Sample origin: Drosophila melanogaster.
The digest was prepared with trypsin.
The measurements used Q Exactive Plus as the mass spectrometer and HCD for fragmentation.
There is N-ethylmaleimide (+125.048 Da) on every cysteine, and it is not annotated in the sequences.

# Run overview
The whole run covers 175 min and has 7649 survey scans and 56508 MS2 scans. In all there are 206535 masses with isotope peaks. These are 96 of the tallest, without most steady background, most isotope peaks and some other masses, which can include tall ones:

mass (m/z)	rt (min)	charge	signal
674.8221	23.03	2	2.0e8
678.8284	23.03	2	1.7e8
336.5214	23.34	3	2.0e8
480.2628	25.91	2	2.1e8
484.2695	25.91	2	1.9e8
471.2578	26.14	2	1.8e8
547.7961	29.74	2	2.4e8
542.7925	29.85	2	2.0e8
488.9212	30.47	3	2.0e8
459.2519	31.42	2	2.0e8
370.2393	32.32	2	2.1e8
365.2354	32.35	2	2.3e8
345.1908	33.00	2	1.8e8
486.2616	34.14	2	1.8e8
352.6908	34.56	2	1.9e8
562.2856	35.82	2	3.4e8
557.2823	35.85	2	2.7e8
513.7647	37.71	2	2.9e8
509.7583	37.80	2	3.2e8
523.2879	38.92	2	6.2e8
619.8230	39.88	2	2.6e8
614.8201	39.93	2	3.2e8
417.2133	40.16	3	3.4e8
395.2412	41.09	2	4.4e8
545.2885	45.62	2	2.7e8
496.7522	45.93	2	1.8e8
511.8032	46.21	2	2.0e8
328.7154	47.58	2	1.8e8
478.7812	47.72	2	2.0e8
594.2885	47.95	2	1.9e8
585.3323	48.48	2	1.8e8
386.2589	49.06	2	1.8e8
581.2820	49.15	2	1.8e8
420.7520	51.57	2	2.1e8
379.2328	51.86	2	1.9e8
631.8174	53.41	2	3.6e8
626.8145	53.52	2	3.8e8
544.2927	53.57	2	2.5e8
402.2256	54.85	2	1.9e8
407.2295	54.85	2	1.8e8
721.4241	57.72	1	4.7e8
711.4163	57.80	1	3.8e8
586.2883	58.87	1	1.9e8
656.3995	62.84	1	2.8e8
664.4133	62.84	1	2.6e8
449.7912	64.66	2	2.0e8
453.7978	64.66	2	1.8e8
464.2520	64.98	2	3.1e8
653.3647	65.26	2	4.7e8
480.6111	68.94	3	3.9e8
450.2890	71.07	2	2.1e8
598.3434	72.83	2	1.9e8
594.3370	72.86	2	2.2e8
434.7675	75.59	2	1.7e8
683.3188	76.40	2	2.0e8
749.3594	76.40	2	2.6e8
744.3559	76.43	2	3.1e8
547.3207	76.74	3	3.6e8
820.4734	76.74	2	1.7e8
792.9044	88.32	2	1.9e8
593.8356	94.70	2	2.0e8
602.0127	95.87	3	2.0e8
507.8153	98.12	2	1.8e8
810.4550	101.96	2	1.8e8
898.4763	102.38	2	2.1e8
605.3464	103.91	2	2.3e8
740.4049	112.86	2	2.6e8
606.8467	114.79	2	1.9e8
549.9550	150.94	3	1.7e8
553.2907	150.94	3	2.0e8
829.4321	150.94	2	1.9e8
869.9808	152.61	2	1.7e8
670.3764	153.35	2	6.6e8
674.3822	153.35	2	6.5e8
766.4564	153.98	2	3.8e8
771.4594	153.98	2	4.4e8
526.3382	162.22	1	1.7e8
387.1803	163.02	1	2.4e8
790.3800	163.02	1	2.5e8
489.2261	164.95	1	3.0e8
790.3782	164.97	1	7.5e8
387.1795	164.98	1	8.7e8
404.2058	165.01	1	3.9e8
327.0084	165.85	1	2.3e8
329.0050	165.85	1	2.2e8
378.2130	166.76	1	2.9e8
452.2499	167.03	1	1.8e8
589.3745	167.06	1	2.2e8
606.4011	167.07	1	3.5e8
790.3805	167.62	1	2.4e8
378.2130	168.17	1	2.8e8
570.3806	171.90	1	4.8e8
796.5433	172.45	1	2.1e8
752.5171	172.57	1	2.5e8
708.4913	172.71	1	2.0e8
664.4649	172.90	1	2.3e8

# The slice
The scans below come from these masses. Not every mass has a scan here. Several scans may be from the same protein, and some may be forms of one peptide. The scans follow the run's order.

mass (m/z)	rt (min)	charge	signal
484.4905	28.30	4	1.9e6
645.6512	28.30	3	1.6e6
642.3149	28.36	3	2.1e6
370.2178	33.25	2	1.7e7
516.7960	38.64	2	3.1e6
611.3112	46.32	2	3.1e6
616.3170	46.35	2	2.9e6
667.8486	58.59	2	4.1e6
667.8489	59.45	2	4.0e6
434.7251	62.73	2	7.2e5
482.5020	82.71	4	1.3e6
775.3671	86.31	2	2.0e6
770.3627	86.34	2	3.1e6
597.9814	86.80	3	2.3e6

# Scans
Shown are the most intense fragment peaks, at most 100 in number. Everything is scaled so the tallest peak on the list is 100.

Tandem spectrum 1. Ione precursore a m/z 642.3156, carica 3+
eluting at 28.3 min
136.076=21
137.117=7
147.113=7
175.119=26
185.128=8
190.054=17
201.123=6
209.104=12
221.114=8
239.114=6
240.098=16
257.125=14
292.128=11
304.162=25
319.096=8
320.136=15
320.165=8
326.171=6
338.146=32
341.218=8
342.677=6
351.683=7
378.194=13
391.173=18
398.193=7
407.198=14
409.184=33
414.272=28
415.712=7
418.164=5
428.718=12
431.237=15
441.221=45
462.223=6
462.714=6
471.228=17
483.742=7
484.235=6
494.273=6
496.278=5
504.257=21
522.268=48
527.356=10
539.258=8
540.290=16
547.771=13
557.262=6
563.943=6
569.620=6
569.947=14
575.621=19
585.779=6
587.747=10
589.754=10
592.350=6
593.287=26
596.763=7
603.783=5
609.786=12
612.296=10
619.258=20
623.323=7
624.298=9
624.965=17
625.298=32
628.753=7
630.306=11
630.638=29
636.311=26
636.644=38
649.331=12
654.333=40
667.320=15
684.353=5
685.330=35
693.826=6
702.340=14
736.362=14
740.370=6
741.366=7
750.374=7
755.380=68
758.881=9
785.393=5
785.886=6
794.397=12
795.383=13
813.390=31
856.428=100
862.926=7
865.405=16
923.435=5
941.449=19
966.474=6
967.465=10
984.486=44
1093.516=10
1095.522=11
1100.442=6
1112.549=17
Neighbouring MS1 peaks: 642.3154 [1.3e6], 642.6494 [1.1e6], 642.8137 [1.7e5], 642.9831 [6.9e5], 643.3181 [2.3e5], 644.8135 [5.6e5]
Top hit: EAHAIYQQQTTNVHER - very high, 99%
From: LD46723p (Lmpt, Q9VVB5)
Peak annotations:
y1+ 175.119
y2+ 304.162
y3+ 441.221
y3++ 221.114
y4+ 540.290
y5+ 654.333
y6+ 755.380
y6++ 378.194
y7+ 856.428
y7++ 428.718
y8+ 984.486
y9+ 1112.549
y11++ 702.340
y12++ 758.881
y13++ 794.397
y14++ 862.926
y14+++ 575.621
b3+ 338.146
b4+ 409.184
b5+ 522.268
b6+ 685.330
b7+ 813.390
b7++ 407.198
b8+ 941.449
b8++ 471.228
b10++ 585.779
b11++ 636.311
y8-H2O+ 966.474
y8-NH3+ 967.465
y8-H2O++ 483.742
y8-NH3++ 484.235
y9-NH3+ 1095.522
y9-H2O++ 547.771
y10-NH3++ 612.296
y11-NH3++ 693.826
y12-NH3++ 750.374
y13-H2O++ 785.393
y13-NH3++ 785.886
b3-H2O+ 320.136
b4-H2O+ 391.173
b5-H2O+ 504.257
b6-H2O+ 667.320
b7-H2O+ 795.383
b7-H2O++ 398.193
b8-H2O+ 923.435
b8-H2O++ 462.223
b8-NH3++ 462.714
a5+ 494.273
precursor-NH3+++ 636.644
int(AI) 185.128
int(AH) 209.104
int(QQ) 257.125
int(YQ) 292.128
immonium Y 136.076

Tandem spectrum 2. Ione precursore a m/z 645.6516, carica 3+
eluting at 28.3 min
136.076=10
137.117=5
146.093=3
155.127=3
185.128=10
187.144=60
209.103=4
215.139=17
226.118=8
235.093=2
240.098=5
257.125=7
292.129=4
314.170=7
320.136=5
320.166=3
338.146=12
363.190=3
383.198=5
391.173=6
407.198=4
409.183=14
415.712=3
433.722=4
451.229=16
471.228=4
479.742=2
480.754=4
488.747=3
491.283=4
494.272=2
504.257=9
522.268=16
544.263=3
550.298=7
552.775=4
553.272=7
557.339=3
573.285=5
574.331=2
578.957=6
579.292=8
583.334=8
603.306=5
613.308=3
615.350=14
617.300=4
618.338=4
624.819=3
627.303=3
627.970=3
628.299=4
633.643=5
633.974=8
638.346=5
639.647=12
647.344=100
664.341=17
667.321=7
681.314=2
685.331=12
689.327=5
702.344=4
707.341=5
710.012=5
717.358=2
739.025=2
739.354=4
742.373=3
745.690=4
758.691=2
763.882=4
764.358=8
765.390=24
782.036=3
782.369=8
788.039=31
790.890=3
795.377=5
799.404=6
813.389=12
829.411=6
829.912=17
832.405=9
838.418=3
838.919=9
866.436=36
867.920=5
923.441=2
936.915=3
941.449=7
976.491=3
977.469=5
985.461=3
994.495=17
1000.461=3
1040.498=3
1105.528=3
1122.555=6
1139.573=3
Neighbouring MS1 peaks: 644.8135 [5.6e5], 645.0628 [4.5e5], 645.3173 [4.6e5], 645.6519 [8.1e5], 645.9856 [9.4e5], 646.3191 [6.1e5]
Compared with scan 1, the neutral mass is about 10.01 Da heavier. Shared peaks include scan 1's b3+, b4+, b5+, b6+, b7+, b7++, b8+ and b8++. Shifted by that mass, divided by the ion's charge: that scan's y1+ to 185.128, y2+ to 314.170, y3+ to 451.229, y3++ to 226.118, y4+ to 550.298.
Top hit: EAHAIYQQQTTNVHER[Label:13C(6)15N(4)] - very high, 99%
From: LD46723p (Lmpt, Q9VVB5)
Peak annotations:
y1+ 185.128
y2+ 314.170
y3+ 451.229
y3++ 226.118
y4+ 550.298
y5+ 664.341
y6+ 765.390
y6++ 383.198
y7+ 866.436
y7++ 433.722
y8+ 994.495
y9+ 1122.555
y11++ 707.341
y12++ 763.882
y13++ 799.404
y14+++ 578.957
b3+ 338.146
b4+ 409.183
b5+ 522.268
b6+ 685.331
b7+ 813.389
b7++ 407.198
b8+ 941.449
b8++ 471.228
y8-H2O+ 976.491
y8-NH3+ 977.469
y8-H2O++ 488.747
y9-NH3+ 1105.528
y9-H2O++ 552.775
y9-NH3++ 553.272
y10-NH3++ 617.300
y13-NH3++ 790.890
b3-H2O+ 320.136
b4-H2O+ 391.173
b5-H2O+ 504.257
b6-H2O+ 667.321
b7-H2O+ 795.377
b8-H2O+ 923.441
b11-H2O++ 627.303
a5+ 494.272
precursor-H2O+++ 639.647
int(AH) 209.103
int(QQ) 257.125
int(YQ) 292.129
immonium Y 136.076
y14+++ M+1 579.292

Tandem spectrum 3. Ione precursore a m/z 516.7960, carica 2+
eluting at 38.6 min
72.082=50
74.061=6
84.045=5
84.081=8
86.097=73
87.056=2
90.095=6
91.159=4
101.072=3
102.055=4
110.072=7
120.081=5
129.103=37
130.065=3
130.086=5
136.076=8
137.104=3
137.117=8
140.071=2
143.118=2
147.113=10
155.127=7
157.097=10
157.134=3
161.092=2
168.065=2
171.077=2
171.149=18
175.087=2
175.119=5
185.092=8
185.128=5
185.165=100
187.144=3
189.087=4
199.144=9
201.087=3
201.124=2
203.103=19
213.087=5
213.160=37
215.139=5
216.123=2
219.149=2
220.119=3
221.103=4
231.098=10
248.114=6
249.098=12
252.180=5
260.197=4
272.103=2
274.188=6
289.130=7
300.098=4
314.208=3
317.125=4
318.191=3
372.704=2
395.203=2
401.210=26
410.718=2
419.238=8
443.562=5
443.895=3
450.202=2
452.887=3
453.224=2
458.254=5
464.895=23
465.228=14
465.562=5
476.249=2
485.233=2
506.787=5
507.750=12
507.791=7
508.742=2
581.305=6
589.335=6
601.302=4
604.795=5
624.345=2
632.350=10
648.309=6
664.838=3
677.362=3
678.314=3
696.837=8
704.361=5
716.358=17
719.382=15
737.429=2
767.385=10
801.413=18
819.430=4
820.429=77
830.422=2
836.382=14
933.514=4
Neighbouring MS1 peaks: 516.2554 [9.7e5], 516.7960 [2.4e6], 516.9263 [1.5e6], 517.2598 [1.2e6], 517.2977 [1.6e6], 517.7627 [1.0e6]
Top hit: VITSGGVTYK[Label:13C(6)15N(2)] - very high, 99%
From: LD46723p (Lmpt, Q9VVB5)
Peak annotations:
y1+ 155.127
y2+ 318.191
y3+ 419.238
y6+ 632.350
y7+ 719.382
y8+ 820.429
y8++ 410.718
y9+ 933.514
b2+ 213.160
b3+ 314.208
y1-H2O+ 137.117
a2+ 185.165
precursor-H2O++ 507.791
int(GV-CO) 129.103
int(GV) 157.097
int(TS-CO) 161.092
int(TS-H2O) 171.077
int(IT-CO) 187.144
int(TS) 189.087
int(VT) 201.124
int(IT) 215.139
immonium V 72.082
immonium T 74.061
immonium L/I 86.097
immonium Y 136.076

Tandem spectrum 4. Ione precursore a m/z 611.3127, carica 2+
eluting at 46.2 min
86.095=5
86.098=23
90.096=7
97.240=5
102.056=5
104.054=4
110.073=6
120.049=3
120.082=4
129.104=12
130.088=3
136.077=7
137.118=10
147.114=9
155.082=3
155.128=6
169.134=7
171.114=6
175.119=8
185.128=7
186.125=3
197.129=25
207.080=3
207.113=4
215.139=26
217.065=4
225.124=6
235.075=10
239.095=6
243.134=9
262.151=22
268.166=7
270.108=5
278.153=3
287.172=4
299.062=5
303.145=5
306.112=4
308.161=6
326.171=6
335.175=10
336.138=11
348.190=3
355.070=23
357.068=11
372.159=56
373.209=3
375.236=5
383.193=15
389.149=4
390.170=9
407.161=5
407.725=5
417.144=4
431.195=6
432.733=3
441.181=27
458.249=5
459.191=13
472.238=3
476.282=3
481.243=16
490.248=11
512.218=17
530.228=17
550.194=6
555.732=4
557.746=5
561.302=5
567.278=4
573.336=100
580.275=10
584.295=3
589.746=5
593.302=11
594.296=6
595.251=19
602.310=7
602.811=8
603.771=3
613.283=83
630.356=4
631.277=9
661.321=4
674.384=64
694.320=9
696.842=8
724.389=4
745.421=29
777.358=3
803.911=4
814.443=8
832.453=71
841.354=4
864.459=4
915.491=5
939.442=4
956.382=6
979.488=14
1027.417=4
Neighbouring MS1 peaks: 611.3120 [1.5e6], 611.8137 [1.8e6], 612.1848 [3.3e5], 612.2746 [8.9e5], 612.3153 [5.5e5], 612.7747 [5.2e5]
Top hit: ELM[Oxidation]SATPTISR - very high, 99%
From: LD46723p (Lmpt, Q9VVB5)
Peak annotations:
y1+ 175.119
y2+ 262.151
y3+ 375.236
y4+ 476.282
y5+ 573.336
y5++ 287.172
y6+ 674.384
y7+ 745.421
y8+ 832.453
y9+ 979.488
y9++ 490.248
b2+ 243.134
b3+ 390.170
y8-H2O+ 814.443
y8-H2O++ 407.725
y9-CH4SO+ 915.491
y9-CH4SO++ 458.249
y9-H2O++ 481.243
b2-H2O+ 225.124
b3-CH4SO+ 326.171
b3-H2O+ 372.159
b4-H2O+ 459.191
b5-H2O+ 530.228
b6-H2O+ 631.277
a1+ 102.056
a2+ 215.139
precursor-H2O++ 602.310
int(M[Oxidation]S-CO) 207.080
int(M[Oxidation]S-H2O) 217.065
int(M[Oxidation]S) 235.075
int(M[Oxidation]SA) 306.112
int(M[Oxidation]SAT) 407.161
immonium L/I 86.095
immonium M 104.054
precursor-H2O++ M+1 602.811

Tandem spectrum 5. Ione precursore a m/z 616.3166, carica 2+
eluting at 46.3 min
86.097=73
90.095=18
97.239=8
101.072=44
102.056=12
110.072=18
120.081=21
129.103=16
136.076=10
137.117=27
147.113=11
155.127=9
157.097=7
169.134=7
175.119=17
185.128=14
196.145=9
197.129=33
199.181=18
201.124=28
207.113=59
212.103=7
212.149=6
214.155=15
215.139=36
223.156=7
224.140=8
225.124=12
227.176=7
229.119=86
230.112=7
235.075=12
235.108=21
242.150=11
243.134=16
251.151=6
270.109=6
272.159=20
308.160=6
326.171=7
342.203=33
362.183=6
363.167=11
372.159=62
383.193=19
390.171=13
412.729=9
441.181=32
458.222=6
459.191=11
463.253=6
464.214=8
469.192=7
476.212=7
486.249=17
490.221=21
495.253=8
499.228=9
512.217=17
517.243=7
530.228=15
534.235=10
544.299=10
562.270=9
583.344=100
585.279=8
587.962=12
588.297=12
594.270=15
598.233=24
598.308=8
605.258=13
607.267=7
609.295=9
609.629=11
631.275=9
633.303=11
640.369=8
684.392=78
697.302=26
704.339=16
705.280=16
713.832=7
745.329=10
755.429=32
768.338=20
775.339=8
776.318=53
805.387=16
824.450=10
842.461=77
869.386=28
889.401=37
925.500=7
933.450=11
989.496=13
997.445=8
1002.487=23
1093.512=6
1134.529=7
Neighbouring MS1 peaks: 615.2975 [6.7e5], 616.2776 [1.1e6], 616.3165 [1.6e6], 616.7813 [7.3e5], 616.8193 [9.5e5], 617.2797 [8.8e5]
Against scan 4, the neutral mass is about 10.01 Da heavier. Recurring here: that scan's b2+ and b3+. Moved by the same mass: that scan's y1+ to 185.128, y2+ to 272.159, y5+ to 583.344, y6+ to 684.392, y7+ to 755.429.
Top hit: ELM[Oxidation]SATPTISR[Label:13C(6)15N(4)] - very high, 99%
From: LD46723p (Lmpt, Q9VVB5)
Peak annotations:
y1+ 185.128
y2+ 272.159
y5+ 583.344
y6+ 684.392
y7+ 755.429
y8+ 842.461
y9+ 989.496
y9++ 495.253
b2+ 243.134
b3+ 390.171
y8-H2O+ 824.450
y8-H2O++ 412.729
y9-CH4SO+ 925.500
y9-CH4SO++ 463.253
y9-H2O++ 486.249
b2-H2O+ 225.124
b3-CH4SO+ 326.171
b3-H2O+ 372.159
b4-H2O+ 459.191
b5-H2O+ 530.228
b6-H2O+ 631.275
a1+ 102.056
a2+ 215.139
immonium L/I 86.097

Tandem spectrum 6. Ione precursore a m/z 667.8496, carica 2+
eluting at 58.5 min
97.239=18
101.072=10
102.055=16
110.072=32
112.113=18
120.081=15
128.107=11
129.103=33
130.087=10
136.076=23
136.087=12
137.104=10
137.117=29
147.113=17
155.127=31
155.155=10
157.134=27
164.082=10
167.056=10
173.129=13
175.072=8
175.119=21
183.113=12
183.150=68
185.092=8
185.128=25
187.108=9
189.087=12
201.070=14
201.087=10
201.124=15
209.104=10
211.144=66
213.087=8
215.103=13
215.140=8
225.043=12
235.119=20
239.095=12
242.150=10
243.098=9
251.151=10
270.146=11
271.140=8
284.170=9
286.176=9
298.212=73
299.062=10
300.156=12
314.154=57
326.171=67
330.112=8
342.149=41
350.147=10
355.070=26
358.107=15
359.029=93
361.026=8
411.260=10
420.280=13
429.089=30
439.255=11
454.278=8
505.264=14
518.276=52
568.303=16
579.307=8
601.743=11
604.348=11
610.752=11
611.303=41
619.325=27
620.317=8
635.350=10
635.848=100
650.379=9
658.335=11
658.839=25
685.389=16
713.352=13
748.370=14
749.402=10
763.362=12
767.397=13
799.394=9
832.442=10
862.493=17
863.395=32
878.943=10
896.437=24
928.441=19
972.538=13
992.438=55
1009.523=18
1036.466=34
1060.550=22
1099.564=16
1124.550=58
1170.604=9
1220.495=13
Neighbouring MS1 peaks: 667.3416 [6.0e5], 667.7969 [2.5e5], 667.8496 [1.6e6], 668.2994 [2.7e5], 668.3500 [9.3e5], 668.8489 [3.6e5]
Top hit: LPVEERCVHK - very high, 98%
From: Protein mini spindles (msps, Q9VEZ3)
Peak annotations:
y1+ 147.113
y2+ 284.170
y4+ 611.303
y5+ 767.397
y6+ 896.437
y8+ 1124.550
b2+ 211.144
b4+ 439.255
b5+ 568.303
y1-H2O+ 129.103
y1-NH3+ 130.087
a2+ 183.150
a4+ 411.260
precursor-H2O++ 658.839
immonium E 102.055
immonium H 110.072

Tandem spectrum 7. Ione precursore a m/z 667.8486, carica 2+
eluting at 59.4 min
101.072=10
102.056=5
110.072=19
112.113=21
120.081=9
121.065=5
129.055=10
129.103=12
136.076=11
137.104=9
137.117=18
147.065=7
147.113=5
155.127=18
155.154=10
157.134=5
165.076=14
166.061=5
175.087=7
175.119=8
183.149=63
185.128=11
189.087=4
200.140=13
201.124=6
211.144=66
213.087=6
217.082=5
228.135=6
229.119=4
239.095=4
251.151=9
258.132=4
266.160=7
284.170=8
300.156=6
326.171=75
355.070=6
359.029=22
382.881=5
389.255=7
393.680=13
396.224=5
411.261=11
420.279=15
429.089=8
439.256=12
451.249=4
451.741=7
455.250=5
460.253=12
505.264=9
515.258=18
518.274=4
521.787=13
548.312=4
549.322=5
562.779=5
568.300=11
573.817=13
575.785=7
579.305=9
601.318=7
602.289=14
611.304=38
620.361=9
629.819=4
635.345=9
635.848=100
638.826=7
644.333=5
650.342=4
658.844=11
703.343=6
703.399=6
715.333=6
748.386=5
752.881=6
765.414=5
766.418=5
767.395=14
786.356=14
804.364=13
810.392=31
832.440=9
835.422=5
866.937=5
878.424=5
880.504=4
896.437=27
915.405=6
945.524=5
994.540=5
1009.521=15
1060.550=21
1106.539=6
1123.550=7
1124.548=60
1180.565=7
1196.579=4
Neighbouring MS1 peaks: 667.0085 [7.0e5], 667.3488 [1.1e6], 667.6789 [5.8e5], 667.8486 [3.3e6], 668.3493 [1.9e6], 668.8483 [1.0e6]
Same precursor as scan 6. The peaks in common include scan 6's b4+, b5+, y1+, y2+, y4+, y5+, y6+ and y8+.
Top hit: LPVEERCVHK - high, 95%
From: Protein mini spindles (msps, Q9VEZ3)
Peak annotations:
y1+ 147.113
y2+ 284.170
y4+ 611.304
y5+ 767.395
y6+ 896.437
y8+ 1124.548
y8++ 562.779
b2+ 211.144
b4+ 439.256
b5+ 568.300
y1-H2O+ 129.103
y2-H2O+ 266.160
y6-H2O+ 878.424
y8-H2O+ 1106.539
y9-H2O++ 602.289
a2+ 183.149
a4+ 411.261
precursor-H2O++ 658.844
int(PVE) 326.171
immonium E 102.056
immonium H 110.072

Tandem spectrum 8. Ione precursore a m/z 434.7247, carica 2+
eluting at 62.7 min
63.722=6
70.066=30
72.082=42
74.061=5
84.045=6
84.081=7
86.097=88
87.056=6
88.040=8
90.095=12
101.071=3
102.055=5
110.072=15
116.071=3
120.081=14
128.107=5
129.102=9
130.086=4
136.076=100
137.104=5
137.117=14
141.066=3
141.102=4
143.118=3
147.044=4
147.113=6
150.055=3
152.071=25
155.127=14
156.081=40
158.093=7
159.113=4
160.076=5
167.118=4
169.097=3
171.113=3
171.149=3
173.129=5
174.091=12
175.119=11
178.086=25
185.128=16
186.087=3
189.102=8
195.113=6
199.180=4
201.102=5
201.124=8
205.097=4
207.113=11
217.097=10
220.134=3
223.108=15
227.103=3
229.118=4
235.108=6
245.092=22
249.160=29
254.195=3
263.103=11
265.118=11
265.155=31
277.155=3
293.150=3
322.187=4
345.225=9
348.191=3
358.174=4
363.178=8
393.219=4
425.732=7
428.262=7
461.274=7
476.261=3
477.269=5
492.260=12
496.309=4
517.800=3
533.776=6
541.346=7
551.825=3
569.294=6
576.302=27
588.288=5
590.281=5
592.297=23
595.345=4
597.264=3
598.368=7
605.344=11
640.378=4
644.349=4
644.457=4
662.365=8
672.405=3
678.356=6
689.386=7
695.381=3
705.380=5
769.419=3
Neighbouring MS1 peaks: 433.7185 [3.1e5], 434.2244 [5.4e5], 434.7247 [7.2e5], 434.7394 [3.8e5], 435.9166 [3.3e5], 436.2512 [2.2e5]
Top hit: unidentified

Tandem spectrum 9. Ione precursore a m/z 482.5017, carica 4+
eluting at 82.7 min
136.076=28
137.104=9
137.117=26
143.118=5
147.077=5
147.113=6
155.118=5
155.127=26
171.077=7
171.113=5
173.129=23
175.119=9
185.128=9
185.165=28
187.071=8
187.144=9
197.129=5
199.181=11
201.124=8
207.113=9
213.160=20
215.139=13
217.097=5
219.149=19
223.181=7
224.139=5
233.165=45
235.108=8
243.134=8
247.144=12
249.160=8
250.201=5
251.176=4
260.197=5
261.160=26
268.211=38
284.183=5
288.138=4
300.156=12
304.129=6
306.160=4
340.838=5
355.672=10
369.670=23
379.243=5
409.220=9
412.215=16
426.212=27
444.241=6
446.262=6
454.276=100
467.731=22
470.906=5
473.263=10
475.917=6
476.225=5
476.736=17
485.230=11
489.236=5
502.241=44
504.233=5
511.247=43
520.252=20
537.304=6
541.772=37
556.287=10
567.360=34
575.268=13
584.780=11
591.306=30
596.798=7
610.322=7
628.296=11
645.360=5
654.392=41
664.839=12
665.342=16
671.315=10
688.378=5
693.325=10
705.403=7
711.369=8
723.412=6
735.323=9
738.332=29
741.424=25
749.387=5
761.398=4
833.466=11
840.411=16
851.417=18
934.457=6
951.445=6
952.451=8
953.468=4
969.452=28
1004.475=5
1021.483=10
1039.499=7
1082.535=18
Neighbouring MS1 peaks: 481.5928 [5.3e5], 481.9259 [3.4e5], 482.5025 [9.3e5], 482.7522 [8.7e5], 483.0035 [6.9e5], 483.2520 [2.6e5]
Top hit: none found

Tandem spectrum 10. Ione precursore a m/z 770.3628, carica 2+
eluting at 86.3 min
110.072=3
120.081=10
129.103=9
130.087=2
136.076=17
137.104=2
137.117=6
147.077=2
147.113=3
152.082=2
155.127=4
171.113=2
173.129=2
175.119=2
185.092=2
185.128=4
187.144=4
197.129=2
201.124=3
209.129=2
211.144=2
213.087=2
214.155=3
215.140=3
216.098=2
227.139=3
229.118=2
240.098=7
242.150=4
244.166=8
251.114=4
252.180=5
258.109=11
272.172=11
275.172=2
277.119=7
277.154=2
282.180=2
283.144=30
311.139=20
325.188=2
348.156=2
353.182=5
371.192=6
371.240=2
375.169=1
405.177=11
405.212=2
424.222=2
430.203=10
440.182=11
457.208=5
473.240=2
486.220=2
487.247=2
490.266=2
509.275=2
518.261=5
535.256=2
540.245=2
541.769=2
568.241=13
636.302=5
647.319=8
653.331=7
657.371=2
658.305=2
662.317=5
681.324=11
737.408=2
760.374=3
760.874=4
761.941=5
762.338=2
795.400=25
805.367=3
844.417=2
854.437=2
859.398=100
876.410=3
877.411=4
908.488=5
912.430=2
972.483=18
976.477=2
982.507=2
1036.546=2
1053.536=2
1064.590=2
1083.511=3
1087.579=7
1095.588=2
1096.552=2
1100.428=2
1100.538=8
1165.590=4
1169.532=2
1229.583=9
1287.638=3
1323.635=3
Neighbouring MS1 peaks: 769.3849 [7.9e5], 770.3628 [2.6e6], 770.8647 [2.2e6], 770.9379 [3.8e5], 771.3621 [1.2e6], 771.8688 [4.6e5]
Top hit: YFEQLPDEM[Oxidation]VPR - very high, 99%
From: LD46723p (Lmpt, Q9VVB5)
Peak annotations:
y1+ 175.119
y2+ 272.172
y3+ 371.240
y5+ 647.319
y7+ 859.398
y7++ 430.203
y8+ 972.483
y9+ 1100.538
y10+ 1229.583
b2+ 311.139
b3+ 440.182
b4+ 568.241
b5+ 681.324
y7-CH4SO+ 795.400
y8-CH4SO+ 908.488
y9-CH4SO+ 1036.546
y9-NH3+ 1083.511
y9-H2O++ 541.769
y10-CH4SO+ 1165.590
b6-H2O+ 760.374
a2+ 283.144
a4+ 540.245
a5+ 653.331
int(PD-CO) 185.092
int(VP) 197.129
int(LP) 211.144
int(PD) 213.087
int(QL-CO) 214.155
int(EQ-H2O) 240.098
int(QL) 242.150
int(EQ) 258.109
int(FE) 277.119
int(EQL-H2O) 353.182
int(EQL) 371.192
int(FEQ) 405.177
int(FEQL) 518.261
immonium F 120.081
immonium Y 136.076

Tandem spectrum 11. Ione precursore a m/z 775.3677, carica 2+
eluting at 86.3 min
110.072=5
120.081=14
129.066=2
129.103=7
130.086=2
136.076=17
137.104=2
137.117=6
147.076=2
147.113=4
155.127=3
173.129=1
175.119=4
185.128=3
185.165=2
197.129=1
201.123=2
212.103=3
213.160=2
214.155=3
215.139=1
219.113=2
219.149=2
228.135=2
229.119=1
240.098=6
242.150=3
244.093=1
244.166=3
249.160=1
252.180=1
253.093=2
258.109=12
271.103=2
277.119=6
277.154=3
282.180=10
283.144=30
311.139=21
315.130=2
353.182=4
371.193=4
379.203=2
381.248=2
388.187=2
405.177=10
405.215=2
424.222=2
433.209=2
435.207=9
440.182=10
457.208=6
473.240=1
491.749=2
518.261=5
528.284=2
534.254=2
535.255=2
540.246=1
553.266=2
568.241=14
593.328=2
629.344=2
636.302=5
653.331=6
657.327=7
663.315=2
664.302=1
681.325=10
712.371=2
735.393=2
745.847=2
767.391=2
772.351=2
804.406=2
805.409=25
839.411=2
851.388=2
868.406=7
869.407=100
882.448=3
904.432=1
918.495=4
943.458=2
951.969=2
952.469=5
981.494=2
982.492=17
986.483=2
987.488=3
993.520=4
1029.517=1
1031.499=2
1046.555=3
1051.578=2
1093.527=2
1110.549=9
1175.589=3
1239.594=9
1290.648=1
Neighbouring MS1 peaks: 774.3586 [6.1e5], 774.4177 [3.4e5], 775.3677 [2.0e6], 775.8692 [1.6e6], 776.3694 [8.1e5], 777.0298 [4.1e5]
Compared with scan 10, this peptide measures about 10.01 Da heavier. The peaks in common include scan 10's b2+, b3+, b4+ and b5+. Shifted by that mass: that scan's y1+ to 185.128, y2+ to 282.180, y3+ to 381.248, y5+ to 657.327, y7+ to 869.407.
Top hit: YFEQLPDEM[Oxidation]VPR[Label:13C(6)15N(4)] - very high, 99%
From: LD46723p (Lmpt, Q9VVB5)
Peak annotations:
y1+ 185.128
y2+ 282.180
y3+ 381.248
y4+ 528.284
y5+ 657.327
y6+ 772.351
y7+ 869.407
y7++ 435.207
y8+ 982.492
y8++ 491.749
y9+ 1110.549
y10+ 1239.594
b2+ 311.139
b3+ 440.182
b4+ 568.241
b5+ 681.325
y5-CH4SO+ 593.328
y7-CH4SO+ 805.409
y7-H2O+ 851.388
y8-CH4SO+ 918.495
y9-CH4SO+ 1046.555
y9-NH3+ 1093.527
y10-CH4SO+ 1175.589
b5-H2O+ 663.315
b5-NH3+ 664.302
a2+ 283.144
a4+ 540.246
a5+ 653.331
int(VP) 197.129
int(QL-CO) 214.155
int(EQ-H2O) 240.098
int(QL) 242.150
int(EQ) 258.109
int(FE) 277.119
int(EQL-H2O) 353.182
int(EQL) 371.193
int(FEQ) 405.177
int(FEQL) 518.261
immonium F 120.081
immonium Y 136.076

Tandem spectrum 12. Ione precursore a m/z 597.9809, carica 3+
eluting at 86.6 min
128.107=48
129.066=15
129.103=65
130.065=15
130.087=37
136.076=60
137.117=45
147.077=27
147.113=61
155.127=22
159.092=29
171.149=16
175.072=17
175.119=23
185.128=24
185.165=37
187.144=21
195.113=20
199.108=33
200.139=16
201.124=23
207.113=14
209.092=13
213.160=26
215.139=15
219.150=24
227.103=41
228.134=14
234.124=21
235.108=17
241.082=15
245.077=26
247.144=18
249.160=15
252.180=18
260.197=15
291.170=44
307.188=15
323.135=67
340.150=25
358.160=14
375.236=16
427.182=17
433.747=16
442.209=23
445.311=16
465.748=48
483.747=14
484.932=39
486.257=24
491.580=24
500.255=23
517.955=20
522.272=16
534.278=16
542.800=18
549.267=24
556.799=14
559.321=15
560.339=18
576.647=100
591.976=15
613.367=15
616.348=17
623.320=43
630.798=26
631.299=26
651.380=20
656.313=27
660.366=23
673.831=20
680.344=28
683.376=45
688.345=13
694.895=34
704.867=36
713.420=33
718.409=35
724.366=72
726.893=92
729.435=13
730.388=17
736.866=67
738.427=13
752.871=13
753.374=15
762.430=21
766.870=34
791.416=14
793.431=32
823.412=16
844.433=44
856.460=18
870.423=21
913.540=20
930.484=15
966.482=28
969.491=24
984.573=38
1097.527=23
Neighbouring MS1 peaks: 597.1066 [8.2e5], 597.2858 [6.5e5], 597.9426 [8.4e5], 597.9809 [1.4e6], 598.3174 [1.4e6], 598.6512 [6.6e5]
Top hit: unknown

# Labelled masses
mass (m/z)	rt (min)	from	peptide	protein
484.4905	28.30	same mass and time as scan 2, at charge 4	EAHAIYQQQTTNVHER[Label:13C(6)15N(4)]	Lmpt
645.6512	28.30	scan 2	EAHAIYQQQTTNVHER[Label:13C(6)15N(4)]	Lmpt
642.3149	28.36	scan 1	EAHAIYQQQTTNVHER	Lmpt
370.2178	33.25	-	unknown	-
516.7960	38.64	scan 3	VITSGGVTYK[Label:13C(6)15N(2)]	Lmpt
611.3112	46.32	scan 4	ELM[Oxidation]SATPTISR	Lmpt
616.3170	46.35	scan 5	ELM[Oxidation]SATPTISR[Label:13C(6)15N(4)]	Lmpt
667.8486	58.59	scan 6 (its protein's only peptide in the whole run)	LPVEERCVHK	msps (rests on one peptide)
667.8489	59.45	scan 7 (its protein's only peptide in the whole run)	LPVEERCVHK	msps (rests on one peptide)
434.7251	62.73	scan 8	unknown	-
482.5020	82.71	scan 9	unknown	-
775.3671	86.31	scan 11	YFEQLPDEM[Oxidation]VPR[Label:13C(6)15N(4)]	Lmpt
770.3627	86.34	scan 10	YFEQLPDEM[Oxidation]VPR	Lmpt
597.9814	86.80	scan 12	unknown	-

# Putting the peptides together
- Scans 1, 2, 3, 4, 5, 10 and 11: 4 peptides of LD46723p (Lmpt, Q9VVB5). These scans cover residues 8-18, 67-82, 118-129 and 446-455 of its 559 residues.